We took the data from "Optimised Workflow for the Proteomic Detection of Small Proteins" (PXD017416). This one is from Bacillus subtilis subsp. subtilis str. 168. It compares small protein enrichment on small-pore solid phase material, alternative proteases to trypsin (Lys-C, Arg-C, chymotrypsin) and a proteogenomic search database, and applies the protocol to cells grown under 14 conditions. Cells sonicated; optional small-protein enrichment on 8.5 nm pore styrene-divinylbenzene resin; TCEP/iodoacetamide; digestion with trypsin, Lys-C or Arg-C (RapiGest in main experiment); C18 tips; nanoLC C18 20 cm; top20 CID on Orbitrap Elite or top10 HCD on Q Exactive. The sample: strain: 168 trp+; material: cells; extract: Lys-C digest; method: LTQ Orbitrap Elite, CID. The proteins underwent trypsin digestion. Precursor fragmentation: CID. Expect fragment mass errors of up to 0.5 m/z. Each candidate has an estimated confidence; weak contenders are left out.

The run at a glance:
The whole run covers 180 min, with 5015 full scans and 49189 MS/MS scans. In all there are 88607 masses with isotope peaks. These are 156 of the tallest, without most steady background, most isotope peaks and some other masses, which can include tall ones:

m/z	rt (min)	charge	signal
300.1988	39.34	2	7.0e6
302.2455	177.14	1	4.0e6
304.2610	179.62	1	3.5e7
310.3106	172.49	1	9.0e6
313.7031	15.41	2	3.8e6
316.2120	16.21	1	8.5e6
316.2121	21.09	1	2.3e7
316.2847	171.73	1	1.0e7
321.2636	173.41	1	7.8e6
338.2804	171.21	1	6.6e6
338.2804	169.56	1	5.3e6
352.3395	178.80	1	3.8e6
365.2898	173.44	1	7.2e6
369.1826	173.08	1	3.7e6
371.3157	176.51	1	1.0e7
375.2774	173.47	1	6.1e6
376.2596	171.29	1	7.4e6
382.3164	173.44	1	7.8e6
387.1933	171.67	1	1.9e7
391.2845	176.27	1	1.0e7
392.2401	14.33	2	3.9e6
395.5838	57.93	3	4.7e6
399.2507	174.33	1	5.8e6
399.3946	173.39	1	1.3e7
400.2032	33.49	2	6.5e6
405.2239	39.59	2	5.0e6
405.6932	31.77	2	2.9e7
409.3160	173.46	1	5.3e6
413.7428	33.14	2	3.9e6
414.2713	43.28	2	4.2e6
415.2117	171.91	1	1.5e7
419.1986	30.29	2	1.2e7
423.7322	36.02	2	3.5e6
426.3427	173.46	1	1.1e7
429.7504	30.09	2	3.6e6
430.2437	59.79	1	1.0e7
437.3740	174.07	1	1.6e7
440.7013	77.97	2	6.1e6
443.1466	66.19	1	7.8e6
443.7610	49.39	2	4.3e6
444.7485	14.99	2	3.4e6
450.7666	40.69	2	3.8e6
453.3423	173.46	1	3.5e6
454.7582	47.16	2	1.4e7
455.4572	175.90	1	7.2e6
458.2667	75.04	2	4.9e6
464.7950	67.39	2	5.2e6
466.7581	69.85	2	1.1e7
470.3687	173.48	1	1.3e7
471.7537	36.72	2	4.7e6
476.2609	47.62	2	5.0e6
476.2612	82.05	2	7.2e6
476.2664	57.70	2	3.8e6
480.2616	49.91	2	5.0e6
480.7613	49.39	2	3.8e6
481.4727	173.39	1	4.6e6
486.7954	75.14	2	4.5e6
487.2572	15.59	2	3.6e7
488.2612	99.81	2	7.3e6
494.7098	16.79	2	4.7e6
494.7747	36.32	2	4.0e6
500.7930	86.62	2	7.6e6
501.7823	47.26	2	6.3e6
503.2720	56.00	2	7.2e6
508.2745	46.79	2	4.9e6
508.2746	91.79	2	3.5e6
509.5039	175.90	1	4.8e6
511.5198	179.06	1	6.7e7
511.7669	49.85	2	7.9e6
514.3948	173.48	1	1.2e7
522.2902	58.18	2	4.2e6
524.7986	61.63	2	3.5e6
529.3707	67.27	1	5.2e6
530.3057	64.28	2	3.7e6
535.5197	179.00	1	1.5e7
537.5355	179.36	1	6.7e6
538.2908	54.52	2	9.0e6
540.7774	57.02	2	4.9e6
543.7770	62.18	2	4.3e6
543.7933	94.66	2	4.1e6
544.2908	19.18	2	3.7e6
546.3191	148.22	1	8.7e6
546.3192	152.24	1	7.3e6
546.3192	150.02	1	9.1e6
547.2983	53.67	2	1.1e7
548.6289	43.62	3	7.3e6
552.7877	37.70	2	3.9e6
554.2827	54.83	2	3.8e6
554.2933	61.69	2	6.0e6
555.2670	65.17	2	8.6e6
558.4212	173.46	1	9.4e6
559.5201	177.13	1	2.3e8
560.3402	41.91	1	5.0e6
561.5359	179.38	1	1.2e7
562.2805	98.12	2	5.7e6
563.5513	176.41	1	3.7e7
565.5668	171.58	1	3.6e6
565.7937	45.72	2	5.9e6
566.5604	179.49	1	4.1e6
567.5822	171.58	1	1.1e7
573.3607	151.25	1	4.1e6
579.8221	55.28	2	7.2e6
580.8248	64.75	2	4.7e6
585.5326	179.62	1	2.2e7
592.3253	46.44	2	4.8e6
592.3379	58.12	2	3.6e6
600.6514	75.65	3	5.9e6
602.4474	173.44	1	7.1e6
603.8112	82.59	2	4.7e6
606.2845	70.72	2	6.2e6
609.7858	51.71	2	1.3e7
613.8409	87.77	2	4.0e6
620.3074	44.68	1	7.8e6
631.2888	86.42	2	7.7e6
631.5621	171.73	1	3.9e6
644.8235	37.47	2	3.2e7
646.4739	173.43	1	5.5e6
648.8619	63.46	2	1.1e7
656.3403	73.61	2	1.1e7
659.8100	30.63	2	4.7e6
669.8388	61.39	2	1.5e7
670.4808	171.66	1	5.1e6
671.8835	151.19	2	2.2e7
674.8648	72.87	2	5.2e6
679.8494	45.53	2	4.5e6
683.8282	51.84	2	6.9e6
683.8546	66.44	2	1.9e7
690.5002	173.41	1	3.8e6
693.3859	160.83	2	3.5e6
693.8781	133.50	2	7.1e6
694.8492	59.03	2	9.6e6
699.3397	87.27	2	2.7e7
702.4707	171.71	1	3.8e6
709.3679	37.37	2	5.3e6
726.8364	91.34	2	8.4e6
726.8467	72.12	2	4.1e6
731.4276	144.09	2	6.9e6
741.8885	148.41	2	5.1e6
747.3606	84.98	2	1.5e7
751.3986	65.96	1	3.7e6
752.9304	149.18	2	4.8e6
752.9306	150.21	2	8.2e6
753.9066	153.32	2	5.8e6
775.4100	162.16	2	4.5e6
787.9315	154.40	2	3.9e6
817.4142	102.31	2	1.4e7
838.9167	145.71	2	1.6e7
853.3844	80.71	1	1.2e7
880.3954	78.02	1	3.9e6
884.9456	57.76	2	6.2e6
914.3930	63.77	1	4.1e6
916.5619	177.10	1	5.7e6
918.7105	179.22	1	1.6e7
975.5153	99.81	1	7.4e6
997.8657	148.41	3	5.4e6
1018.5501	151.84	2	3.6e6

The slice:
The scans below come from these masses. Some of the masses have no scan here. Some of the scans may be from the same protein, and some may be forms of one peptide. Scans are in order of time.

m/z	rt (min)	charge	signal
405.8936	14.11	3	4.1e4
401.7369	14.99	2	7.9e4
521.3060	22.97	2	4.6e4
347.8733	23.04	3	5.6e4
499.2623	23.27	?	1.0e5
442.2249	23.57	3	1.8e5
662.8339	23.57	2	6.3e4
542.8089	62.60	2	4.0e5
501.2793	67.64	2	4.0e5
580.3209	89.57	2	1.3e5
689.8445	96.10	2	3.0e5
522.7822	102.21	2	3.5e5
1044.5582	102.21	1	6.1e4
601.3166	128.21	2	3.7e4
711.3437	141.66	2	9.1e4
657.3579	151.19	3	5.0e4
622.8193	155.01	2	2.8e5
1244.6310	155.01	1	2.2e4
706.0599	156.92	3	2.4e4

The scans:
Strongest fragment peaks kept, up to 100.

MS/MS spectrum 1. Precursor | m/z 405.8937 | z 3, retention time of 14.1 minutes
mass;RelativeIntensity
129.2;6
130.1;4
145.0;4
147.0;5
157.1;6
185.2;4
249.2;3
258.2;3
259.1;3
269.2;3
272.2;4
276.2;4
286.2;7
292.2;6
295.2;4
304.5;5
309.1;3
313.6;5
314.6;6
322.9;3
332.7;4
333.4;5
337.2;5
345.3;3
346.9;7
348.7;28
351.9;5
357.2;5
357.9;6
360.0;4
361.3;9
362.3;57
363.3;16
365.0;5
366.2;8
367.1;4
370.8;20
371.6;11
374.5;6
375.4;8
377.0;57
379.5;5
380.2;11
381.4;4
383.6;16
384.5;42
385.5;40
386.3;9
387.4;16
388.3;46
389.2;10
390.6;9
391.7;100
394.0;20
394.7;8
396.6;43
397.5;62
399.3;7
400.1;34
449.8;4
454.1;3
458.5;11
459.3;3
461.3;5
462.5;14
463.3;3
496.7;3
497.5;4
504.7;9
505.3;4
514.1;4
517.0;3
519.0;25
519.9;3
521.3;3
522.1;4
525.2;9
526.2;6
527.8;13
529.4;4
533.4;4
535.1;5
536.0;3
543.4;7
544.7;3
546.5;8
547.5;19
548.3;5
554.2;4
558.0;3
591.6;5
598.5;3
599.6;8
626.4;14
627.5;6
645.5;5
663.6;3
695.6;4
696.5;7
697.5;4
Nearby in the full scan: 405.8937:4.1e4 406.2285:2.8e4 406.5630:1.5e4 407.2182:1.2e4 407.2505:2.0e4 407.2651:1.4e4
Annotation: none made
Best match: unassigned

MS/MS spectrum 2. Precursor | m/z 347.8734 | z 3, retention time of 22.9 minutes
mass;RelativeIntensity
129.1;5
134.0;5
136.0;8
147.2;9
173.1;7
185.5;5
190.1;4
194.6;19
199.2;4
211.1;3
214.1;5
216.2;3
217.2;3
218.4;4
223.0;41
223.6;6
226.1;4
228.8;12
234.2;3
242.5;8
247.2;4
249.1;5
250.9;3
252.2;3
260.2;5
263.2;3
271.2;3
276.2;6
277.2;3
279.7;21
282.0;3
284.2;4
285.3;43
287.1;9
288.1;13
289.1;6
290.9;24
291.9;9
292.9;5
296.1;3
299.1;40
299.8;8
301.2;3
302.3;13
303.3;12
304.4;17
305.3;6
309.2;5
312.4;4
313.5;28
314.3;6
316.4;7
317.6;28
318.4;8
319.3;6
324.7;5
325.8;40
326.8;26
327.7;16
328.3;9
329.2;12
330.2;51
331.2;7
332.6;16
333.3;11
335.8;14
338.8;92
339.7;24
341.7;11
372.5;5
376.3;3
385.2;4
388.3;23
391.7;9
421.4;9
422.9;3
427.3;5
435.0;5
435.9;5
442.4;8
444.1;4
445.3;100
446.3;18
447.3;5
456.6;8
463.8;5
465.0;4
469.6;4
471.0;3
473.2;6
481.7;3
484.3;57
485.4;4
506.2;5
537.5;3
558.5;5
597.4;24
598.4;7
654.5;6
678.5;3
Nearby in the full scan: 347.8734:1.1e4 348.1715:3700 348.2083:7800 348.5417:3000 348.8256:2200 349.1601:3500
Annotation: 445.3 y5; 484.3 b4; 223.0 y5++; 299.1 b5++; 597.4 b5; 388.3 y4; 279.7 y6++; 446.3 y5 M+1; 329.2 y7++; 147.2 y1; 598.4 b5 M+1; 654.5 b6; 485.4 b4 M+1; 385.2 b3
Best match: IRDVIGPSGK
Confidence in the match: very strong, 98%

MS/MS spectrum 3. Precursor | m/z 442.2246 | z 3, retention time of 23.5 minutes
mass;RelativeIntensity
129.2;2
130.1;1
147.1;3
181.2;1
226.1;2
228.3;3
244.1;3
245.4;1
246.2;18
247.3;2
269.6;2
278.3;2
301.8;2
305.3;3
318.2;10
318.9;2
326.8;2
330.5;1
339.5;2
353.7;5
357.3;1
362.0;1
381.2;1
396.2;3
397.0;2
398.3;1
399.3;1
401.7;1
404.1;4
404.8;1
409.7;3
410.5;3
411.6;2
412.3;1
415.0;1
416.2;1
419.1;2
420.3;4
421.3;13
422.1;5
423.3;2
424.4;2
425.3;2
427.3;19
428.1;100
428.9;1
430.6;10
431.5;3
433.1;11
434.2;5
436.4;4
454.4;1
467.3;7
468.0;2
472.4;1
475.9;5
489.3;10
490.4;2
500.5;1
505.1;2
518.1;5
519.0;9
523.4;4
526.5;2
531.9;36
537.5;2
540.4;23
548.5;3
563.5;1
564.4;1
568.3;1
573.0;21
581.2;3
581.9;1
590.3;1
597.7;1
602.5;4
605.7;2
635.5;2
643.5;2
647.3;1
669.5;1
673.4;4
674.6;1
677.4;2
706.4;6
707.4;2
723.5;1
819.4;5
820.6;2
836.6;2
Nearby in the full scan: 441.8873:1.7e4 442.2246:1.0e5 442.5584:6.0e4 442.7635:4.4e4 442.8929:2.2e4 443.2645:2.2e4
Annotation: 540.4 b9++; 573.0 y10++; 246.2 y2; 489.3 y4; 475.9 b8++; 602.5 y5; 673.4 y6; 147.1 y1; 490.4 y4 M+1; 326.8 b5++; 129.2 y1-H2O; 301.8 y5++; 674.6 y6 M+1
Best match: (carb)-HAREDAINEVK
Confidence in the match: strong, 85%

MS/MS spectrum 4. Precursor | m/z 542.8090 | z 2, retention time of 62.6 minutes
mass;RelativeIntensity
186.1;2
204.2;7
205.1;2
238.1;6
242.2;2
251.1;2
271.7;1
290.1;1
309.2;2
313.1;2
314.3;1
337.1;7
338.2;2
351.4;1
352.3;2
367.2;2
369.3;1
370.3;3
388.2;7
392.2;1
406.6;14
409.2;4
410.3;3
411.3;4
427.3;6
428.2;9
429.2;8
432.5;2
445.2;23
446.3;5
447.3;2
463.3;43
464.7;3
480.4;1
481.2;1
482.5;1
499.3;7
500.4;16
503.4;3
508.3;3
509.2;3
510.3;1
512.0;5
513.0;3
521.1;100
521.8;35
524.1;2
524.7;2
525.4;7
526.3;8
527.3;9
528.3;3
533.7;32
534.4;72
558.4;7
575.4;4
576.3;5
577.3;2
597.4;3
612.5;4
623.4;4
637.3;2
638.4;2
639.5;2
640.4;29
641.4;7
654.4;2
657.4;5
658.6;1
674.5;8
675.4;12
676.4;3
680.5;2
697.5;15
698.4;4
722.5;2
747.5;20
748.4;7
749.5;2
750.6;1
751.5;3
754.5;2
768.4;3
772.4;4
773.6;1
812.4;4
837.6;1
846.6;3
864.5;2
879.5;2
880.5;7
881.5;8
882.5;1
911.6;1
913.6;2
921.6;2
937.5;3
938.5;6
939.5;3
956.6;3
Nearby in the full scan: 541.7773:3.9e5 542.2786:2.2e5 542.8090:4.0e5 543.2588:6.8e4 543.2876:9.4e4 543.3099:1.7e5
Against scan 2, this peptide measures about 43.01 Da heavier. The peaks in common include that scan's y4 and y5. Shifted by that mass: that scan's b3 to 428.2, b4 to 527.3, b5 to 640.4, b6 to 697.5.
Annotation: 533.7 precursor-H2O++; 640.4 b5; 445.2 y5; 697.5 b6; 527.3 b4; 428.2 b3; 881.5 b8; 641.4 b5 M+1; 558.4 y6; 204.2 y2; 499.3 a4; 388.2 y4; 938.5 b9; 427.3 y5-H2O; 657.4 y7; 446.3 y5 M+1; 772.4 y8; 623.4 b5-NH3; 411.3 b3-NH3; 698.4 b6 M+1; 528.3 b4 M+1; 509.2 b4-H2O; 939.5 b9 M+1; 186.1 y2-H2O; 639.5 y7-H2O; 773.6 y8 M+1; 658.6 y7 M+1; 882.5 b8 M+1
Best match: (carb)-IRDVIGPSGK
Confidence in the match: strong, 90%

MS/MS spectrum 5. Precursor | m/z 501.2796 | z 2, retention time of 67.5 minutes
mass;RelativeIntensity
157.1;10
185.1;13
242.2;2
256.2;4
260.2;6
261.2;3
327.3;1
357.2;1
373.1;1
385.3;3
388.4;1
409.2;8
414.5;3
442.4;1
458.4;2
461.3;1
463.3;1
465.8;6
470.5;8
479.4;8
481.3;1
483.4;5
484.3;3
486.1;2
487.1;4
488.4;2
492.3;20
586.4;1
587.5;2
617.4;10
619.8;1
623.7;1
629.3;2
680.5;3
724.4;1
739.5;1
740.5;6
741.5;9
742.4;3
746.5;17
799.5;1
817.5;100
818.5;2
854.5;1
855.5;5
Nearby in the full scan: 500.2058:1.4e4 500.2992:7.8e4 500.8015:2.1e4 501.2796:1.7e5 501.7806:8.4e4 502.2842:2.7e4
Annotation: 817.5 y7; 492.3 precursor-H2O++; 746.5 y6; 185.1 b2; 617.4 y5; 157.1 a2; 409.2 y7++; 470.5 y4-H2O; 465.8 y8++; 260.2 y2; 855.5 b8; 256.2 b3; 385.3 b4; 742.4 b7; 629.3 b6; 488.4 y4; 818.5 y7 M+1
Best match: ALAEEDLLK
Confidence in the match: very strong, 99%

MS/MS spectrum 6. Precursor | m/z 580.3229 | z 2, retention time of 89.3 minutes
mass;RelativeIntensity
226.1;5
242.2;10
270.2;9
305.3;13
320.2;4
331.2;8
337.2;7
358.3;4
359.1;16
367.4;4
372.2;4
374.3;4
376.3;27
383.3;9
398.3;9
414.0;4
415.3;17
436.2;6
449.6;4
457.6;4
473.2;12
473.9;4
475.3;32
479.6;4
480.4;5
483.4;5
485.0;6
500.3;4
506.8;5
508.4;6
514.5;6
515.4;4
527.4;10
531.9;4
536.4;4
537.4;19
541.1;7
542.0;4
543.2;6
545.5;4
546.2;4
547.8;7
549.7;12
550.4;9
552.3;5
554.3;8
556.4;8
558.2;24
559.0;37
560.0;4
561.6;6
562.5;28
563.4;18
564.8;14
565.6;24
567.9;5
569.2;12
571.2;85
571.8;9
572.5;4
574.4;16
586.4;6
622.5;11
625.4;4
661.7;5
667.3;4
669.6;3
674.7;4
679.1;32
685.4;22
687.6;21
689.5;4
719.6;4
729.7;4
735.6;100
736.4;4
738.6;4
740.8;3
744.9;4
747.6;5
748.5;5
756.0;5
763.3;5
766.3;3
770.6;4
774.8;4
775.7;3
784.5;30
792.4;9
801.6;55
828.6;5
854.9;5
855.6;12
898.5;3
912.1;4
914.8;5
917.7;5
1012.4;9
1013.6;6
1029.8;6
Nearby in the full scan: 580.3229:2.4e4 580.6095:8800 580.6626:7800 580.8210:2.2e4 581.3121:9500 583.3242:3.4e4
Annotation: 571.2 precursor-H2O++; 801.6 y8; 475.3 y5; 784.5 b7; 376.3 y4; 685.4 b6; 687.6 y7; 359.1 b3; 574.4 y6; 305.3 y3; 473.2 b4; 569.2 b5-NH3; 855.6 b8; 556.4 y6-H2O; 331.2 a3; 586.4 b5; 358.3 y4-H2O; 667.3 b6-H2O
Best match: (carb)-SDINLVVAGTK
Confidence in the match: strong, 90%

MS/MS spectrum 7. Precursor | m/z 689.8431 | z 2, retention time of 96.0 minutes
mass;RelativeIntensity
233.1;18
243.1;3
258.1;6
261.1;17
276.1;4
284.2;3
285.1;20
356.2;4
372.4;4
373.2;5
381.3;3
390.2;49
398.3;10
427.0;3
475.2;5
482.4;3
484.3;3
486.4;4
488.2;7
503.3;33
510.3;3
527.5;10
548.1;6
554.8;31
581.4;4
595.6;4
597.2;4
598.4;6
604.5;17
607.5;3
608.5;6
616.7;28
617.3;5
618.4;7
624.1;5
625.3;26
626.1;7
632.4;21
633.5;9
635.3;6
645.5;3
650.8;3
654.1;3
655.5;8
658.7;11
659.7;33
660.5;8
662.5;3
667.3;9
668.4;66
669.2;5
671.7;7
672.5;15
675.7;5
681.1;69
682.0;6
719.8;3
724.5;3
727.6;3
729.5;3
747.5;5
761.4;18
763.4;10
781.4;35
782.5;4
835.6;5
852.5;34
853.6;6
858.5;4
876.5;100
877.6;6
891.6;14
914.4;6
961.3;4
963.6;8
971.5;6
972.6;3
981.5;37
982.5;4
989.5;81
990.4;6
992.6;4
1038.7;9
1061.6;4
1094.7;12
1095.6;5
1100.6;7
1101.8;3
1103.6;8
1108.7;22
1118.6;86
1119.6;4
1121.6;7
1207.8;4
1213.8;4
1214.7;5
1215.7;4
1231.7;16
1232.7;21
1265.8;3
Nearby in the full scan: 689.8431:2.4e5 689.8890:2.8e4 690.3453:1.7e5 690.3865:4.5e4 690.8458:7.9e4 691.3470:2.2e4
Annotation: 876.5 y7; 1118.6 y9; 989.5 y8; 681.1 precursor-H2O++; 390.2 y3 or b3; 503.3 y4 or b4; 632.4 y5; 1232.7 b10; 233.1 a2; 761.4 y6; 261.1 b2; 1103.6 b9; 1100.6 y9-H2O; 618.4 b5; 990.4 y8 M+1; 258.1 y2-H2O; 877.6 y7 M+1; 747.5 b6; 475.2 a4; 1119.6 y9 M+1; 276.1 y2
Best match: LFEIDEELNEK
Confidence in the match: very strong, 99%

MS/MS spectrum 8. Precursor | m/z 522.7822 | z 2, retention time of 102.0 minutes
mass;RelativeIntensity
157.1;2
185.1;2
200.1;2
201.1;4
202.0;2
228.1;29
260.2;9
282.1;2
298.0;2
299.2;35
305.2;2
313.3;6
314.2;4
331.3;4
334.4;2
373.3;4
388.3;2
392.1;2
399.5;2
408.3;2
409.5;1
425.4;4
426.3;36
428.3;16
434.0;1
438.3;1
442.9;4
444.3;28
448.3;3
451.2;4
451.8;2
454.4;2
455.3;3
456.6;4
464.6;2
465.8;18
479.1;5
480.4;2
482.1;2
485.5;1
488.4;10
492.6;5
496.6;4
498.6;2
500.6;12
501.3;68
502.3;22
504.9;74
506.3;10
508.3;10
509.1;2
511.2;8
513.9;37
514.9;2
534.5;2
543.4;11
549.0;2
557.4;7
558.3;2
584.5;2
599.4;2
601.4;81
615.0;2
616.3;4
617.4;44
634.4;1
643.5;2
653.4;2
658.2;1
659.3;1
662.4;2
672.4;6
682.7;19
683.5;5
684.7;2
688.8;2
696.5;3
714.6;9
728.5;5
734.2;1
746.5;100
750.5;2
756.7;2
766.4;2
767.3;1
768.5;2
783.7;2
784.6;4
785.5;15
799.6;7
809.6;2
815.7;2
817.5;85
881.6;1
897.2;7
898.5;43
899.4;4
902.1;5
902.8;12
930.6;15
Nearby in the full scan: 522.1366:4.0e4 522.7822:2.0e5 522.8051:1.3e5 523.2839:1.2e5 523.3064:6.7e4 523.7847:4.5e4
Relative to scan 5, the neutral mass is about 43.01 Da heavier. Shared peaks include scan 5's y2, y4, y5, y6, y7 and y8++. Moved by the same mass: scan 5's b2 to 228.1, b3 to 299.2, b4 to 428.3, b6 to 672.4, b7 to 785.5.
Annotation: 746.5 y6; 817.5 y7; 617.4 y5; 898.5 b8; 513.9 precursor-H2O++; 299.2 b3; 228.1 b2; 465.8 y8++; 428.3 b4; 930.6 y8; 785.5 b7; 488.4 y4; 260.2 y2; 799.6 y7-H2O; 557.4 b5; 672.4 b6; 728.5 y6-H2O; 373.3 y3; 899.4 b8 M+1; 200.1 a2; 599.4 y5-H2O; 558.3 b5 M+1
Best match: (carb)-ALAEEDLLK
Confidence in the match: strong, 85%

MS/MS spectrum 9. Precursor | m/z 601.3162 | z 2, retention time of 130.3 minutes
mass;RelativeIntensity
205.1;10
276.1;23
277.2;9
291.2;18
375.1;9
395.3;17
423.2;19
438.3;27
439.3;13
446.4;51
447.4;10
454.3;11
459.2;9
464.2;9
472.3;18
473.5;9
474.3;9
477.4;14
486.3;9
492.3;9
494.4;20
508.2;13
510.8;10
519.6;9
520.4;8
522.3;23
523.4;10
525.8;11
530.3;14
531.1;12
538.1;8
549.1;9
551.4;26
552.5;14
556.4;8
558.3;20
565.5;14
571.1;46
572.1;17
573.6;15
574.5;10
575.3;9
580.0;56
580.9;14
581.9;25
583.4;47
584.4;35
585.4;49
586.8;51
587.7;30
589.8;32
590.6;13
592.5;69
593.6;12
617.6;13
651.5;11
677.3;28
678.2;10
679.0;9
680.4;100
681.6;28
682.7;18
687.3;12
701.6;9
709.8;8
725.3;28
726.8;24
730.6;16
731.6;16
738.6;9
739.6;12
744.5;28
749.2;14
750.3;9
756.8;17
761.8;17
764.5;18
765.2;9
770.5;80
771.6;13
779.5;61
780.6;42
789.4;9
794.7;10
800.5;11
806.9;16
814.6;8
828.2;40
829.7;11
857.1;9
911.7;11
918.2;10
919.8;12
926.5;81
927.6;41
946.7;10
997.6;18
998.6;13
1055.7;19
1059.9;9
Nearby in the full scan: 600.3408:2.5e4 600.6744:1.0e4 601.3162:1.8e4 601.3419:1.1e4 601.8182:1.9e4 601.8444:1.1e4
Annotation: 680.4 y6; 926.5 y8; 592.5 precursor-H2O++; 779.5 y7; 927.6 y8 M+1; 681.6 y6 M+1; 438.3 y4; 551.4 y5; 522.3 b5; 276.1 b3; 423.2 b4; 291.2 y3; 997.6 y9; 764.5 b7; 395.3 a4; 205.1 b2; 523.4 b5 M+1
Best match: FGAFVEIFSGK
Confidence in the match: very strong, 99%

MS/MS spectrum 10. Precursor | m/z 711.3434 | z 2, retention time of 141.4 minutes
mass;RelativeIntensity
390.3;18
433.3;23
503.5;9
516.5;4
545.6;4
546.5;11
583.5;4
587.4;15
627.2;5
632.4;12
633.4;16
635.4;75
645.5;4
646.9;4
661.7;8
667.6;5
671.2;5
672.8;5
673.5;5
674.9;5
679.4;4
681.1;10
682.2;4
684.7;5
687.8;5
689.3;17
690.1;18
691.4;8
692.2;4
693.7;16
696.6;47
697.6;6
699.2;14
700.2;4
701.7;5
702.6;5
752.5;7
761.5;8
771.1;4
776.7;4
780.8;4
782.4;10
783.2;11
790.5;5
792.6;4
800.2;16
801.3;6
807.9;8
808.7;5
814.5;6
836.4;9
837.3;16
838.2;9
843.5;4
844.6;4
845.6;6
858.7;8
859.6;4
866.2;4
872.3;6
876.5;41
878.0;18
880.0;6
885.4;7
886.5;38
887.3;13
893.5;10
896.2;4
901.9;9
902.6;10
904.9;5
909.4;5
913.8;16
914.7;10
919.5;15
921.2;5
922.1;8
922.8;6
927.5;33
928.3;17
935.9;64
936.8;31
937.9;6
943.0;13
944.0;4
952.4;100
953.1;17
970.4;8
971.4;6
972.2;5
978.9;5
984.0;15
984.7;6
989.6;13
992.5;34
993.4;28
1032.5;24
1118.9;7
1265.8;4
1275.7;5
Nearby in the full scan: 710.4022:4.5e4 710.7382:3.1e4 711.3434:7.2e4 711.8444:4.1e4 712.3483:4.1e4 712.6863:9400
Annotation: 876.5 y7; 1032.5 b8; 433.3 b3; 390.3 y3; 633.4 y10++ or a5; 919.5 b7; 989.6 y8; 632.4 y5; 546.5 b4; 503.5 y4; 761.5 y6; 790.5 b6; 1275.7 b10
Best match: (carb)-LFEIDEELNEK
Confidence in the match: weak, 40%

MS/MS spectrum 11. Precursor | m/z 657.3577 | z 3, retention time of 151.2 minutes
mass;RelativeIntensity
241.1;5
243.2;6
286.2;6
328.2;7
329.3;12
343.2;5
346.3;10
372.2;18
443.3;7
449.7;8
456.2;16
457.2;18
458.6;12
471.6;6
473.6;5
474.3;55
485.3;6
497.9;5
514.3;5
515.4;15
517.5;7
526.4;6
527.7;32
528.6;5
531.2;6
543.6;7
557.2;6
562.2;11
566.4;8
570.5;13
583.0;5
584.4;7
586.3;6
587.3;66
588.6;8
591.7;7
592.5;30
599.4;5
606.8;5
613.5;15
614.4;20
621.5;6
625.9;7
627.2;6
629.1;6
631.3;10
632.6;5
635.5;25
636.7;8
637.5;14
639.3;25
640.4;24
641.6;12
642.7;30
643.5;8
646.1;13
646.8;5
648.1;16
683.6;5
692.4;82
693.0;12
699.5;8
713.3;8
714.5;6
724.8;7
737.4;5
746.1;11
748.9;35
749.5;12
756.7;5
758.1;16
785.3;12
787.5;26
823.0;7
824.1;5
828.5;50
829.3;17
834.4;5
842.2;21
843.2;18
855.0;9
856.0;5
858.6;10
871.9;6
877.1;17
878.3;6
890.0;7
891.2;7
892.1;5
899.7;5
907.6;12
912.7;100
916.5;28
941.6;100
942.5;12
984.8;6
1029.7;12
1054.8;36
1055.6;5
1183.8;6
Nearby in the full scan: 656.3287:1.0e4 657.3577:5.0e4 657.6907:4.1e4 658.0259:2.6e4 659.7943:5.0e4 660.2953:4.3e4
Annotation: 941.6 b8; 912.7 b16++; 692.4 b12++; 587.3 y5; 474.3 y4; 828.5 b7; 748.9 b13++; 527.7 b9++; 592.5 b10++; 916.5 y8; 787.5 y7; 457.2 y4-NH3; 877.1 b15++; 829.3 b7 M+1; 758.1 y13++; 456.2 b4; 648.1 b11-H2O++; 515.4 y9++; 1029.7 y9; 942.5 b8 M+1; 907.6 y16++; 458.6 y8++; 346.3 y3; 699.5 b6; 1183.8 b10; 286.2 b2; 343.2 b3
Best match: (carb)-IEGLSREILEEALQQAK
Confidence in the match: strong, 90%

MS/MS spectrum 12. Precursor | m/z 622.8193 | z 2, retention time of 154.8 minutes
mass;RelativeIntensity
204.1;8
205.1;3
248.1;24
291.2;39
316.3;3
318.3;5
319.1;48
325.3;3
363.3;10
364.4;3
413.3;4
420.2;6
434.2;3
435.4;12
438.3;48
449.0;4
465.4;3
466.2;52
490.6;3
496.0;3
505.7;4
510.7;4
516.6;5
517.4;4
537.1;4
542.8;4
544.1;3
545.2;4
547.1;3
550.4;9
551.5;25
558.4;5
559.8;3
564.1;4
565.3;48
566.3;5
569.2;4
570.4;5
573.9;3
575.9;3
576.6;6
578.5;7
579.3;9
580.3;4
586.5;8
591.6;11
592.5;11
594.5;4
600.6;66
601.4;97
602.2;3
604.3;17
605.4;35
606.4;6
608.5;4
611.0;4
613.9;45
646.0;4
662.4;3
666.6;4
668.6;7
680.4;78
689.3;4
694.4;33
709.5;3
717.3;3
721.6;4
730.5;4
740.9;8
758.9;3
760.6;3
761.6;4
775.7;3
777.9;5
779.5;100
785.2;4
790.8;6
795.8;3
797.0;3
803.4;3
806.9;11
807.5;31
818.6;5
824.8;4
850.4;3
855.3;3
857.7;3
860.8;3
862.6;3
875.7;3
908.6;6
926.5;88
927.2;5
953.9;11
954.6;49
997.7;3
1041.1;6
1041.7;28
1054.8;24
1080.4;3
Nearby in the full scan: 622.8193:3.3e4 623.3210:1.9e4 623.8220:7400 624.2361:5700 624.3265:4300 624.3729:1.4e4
Relative to scan 9, the neutral mass is about 43.01 Da heavier. The peaks in common include scan 9's y4, y5, y6, y7, y8 and y9. Moved by the same mass: scan 9's b2 to 248.1, b3 to 319.1, b4 to 466.2, b5 to 565.3, b7 to 807.5.
Annotation: 779.5 y7; 926.5 y8; 680.4 y6; 466.2 b4; 954.6 b8; 319.1 b3; 438.3 y4; 565.3 b5; 613.9 precursor-H2O++; 291.2 y3 or a3; 694.4 b6; 807.5 b7; 1041.7 b9; 551.5 y5; 248.1 b2; 1054.8 y10; 204.1 y2; 908.6 y8-H2O; 566.3 b5 M+1; 997.7 y9; 662.4 y6-H2O
Best match: (carb)-FGAFVEIFSGK
Confidence in the match: strong, 90%

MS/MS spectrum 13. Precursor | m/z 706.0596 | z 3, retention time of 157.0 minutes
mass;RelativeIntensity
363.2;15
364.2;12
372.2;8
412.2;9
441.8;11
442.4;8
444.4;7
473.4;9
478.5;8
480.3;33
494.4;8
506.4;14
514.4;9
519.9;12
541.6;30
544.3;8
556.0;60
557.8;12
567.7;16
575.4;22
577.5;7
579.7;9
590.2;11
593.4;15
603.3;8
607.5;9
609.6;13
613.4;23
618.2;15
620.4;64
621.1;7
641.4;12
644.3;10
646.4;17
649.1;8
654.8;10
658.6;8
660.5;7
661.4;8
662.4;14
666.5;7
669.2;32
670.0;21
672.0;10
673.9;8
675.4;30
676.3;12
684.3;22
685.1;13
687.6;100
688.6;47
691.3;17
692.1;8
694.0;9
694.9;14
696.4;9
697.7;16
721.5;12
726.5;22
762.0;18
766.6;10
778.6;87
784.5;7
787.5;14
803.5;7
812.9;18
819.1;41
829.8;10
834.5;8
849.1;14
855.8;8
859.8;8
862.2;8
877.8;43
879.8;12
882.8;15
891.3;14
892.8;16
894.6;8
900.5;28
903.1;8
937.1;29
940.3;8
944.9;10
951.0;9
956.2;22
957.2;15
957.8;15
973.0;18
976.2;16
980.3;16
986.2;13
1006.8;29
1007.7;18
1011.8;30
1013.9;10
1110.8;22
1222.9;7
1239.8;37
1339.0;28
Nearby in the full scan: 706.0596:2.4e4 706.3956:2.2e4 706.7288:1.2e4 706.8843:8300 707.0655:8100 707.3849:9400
Annotation: 778.6 y7; 620.4 b10++; 556.0 b9++; 877.8 y8; 819.1 b14++; 1239.8 b10; 480.3 y4; 1011.8 b8; 1006.8 y9; 1339.0 b11; 1110.8 b9; 1007.7 y9 M+1; 618.2 y11++; 882.8 b7; 593.4 y5; 506.4 b8++; 514.4 b4; 1222.9 b10-NH3
Best match: (carb)-IIEDLVREVEVGQLYLGK
Confidence in the match: strong, 85%

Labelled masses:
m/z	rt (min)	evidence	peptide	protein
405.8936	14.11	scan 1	unassigned	-
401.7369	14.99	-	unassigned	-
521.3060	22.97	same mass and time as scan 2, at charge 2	IRDVIGPSGK	pnp
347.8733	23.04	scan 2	IRDVIGPSGK	pnp
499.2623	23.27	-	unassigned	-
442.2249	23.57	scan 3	(carb)-HAREDAINEVK	pnp
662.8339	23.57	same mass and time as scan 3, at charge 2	(carb)-HAREDAINEVK	pnp
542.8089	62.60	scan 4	(carb)-IRDVIGPSGK	pnp
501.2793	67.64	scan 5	ALAEEDLLK	pnp
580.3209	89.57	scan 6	(carb)-SDINLVVAGTK	pnp
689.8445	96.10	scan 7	LFEIDEELNEK	pnp
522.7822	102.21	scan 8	(carb)-ALAEEDLLK	pnp
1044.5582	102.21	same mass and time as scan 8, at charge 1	(carb)-ALAEEDLLK	pnp
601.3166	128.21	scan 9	FGAFVEIFSGK	pnp
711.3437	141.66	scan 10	(carb)-LFEIDEELNEK (only a guess)	pnp, if the peptide is right
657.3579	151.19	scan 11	(carb)-IEGLSREILEEALQQAK	pnp
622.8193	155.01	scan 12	(carb)-FGAFVEIFSGK	pnp
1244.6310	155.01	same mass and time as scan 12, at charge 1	(carb)-FGAFVEIFSGK	pnp
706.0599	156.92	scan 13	(carb)-IIEDLVREVEVGQLYLGK	pnp

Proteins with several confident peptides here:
- Scans 2, 3, 4, 5, 6, 7, 8, 9, 11, 12 and 13: 8 peptides of Polyribonucleotide nucleotidyltransferase (pnp, P50849). These scans cover residues 173-183, 235-245, 248-256, 264-274, 512-528, 566-575, 612-629 and 636-646 of its 705 residues. Scan 10 may belong here too.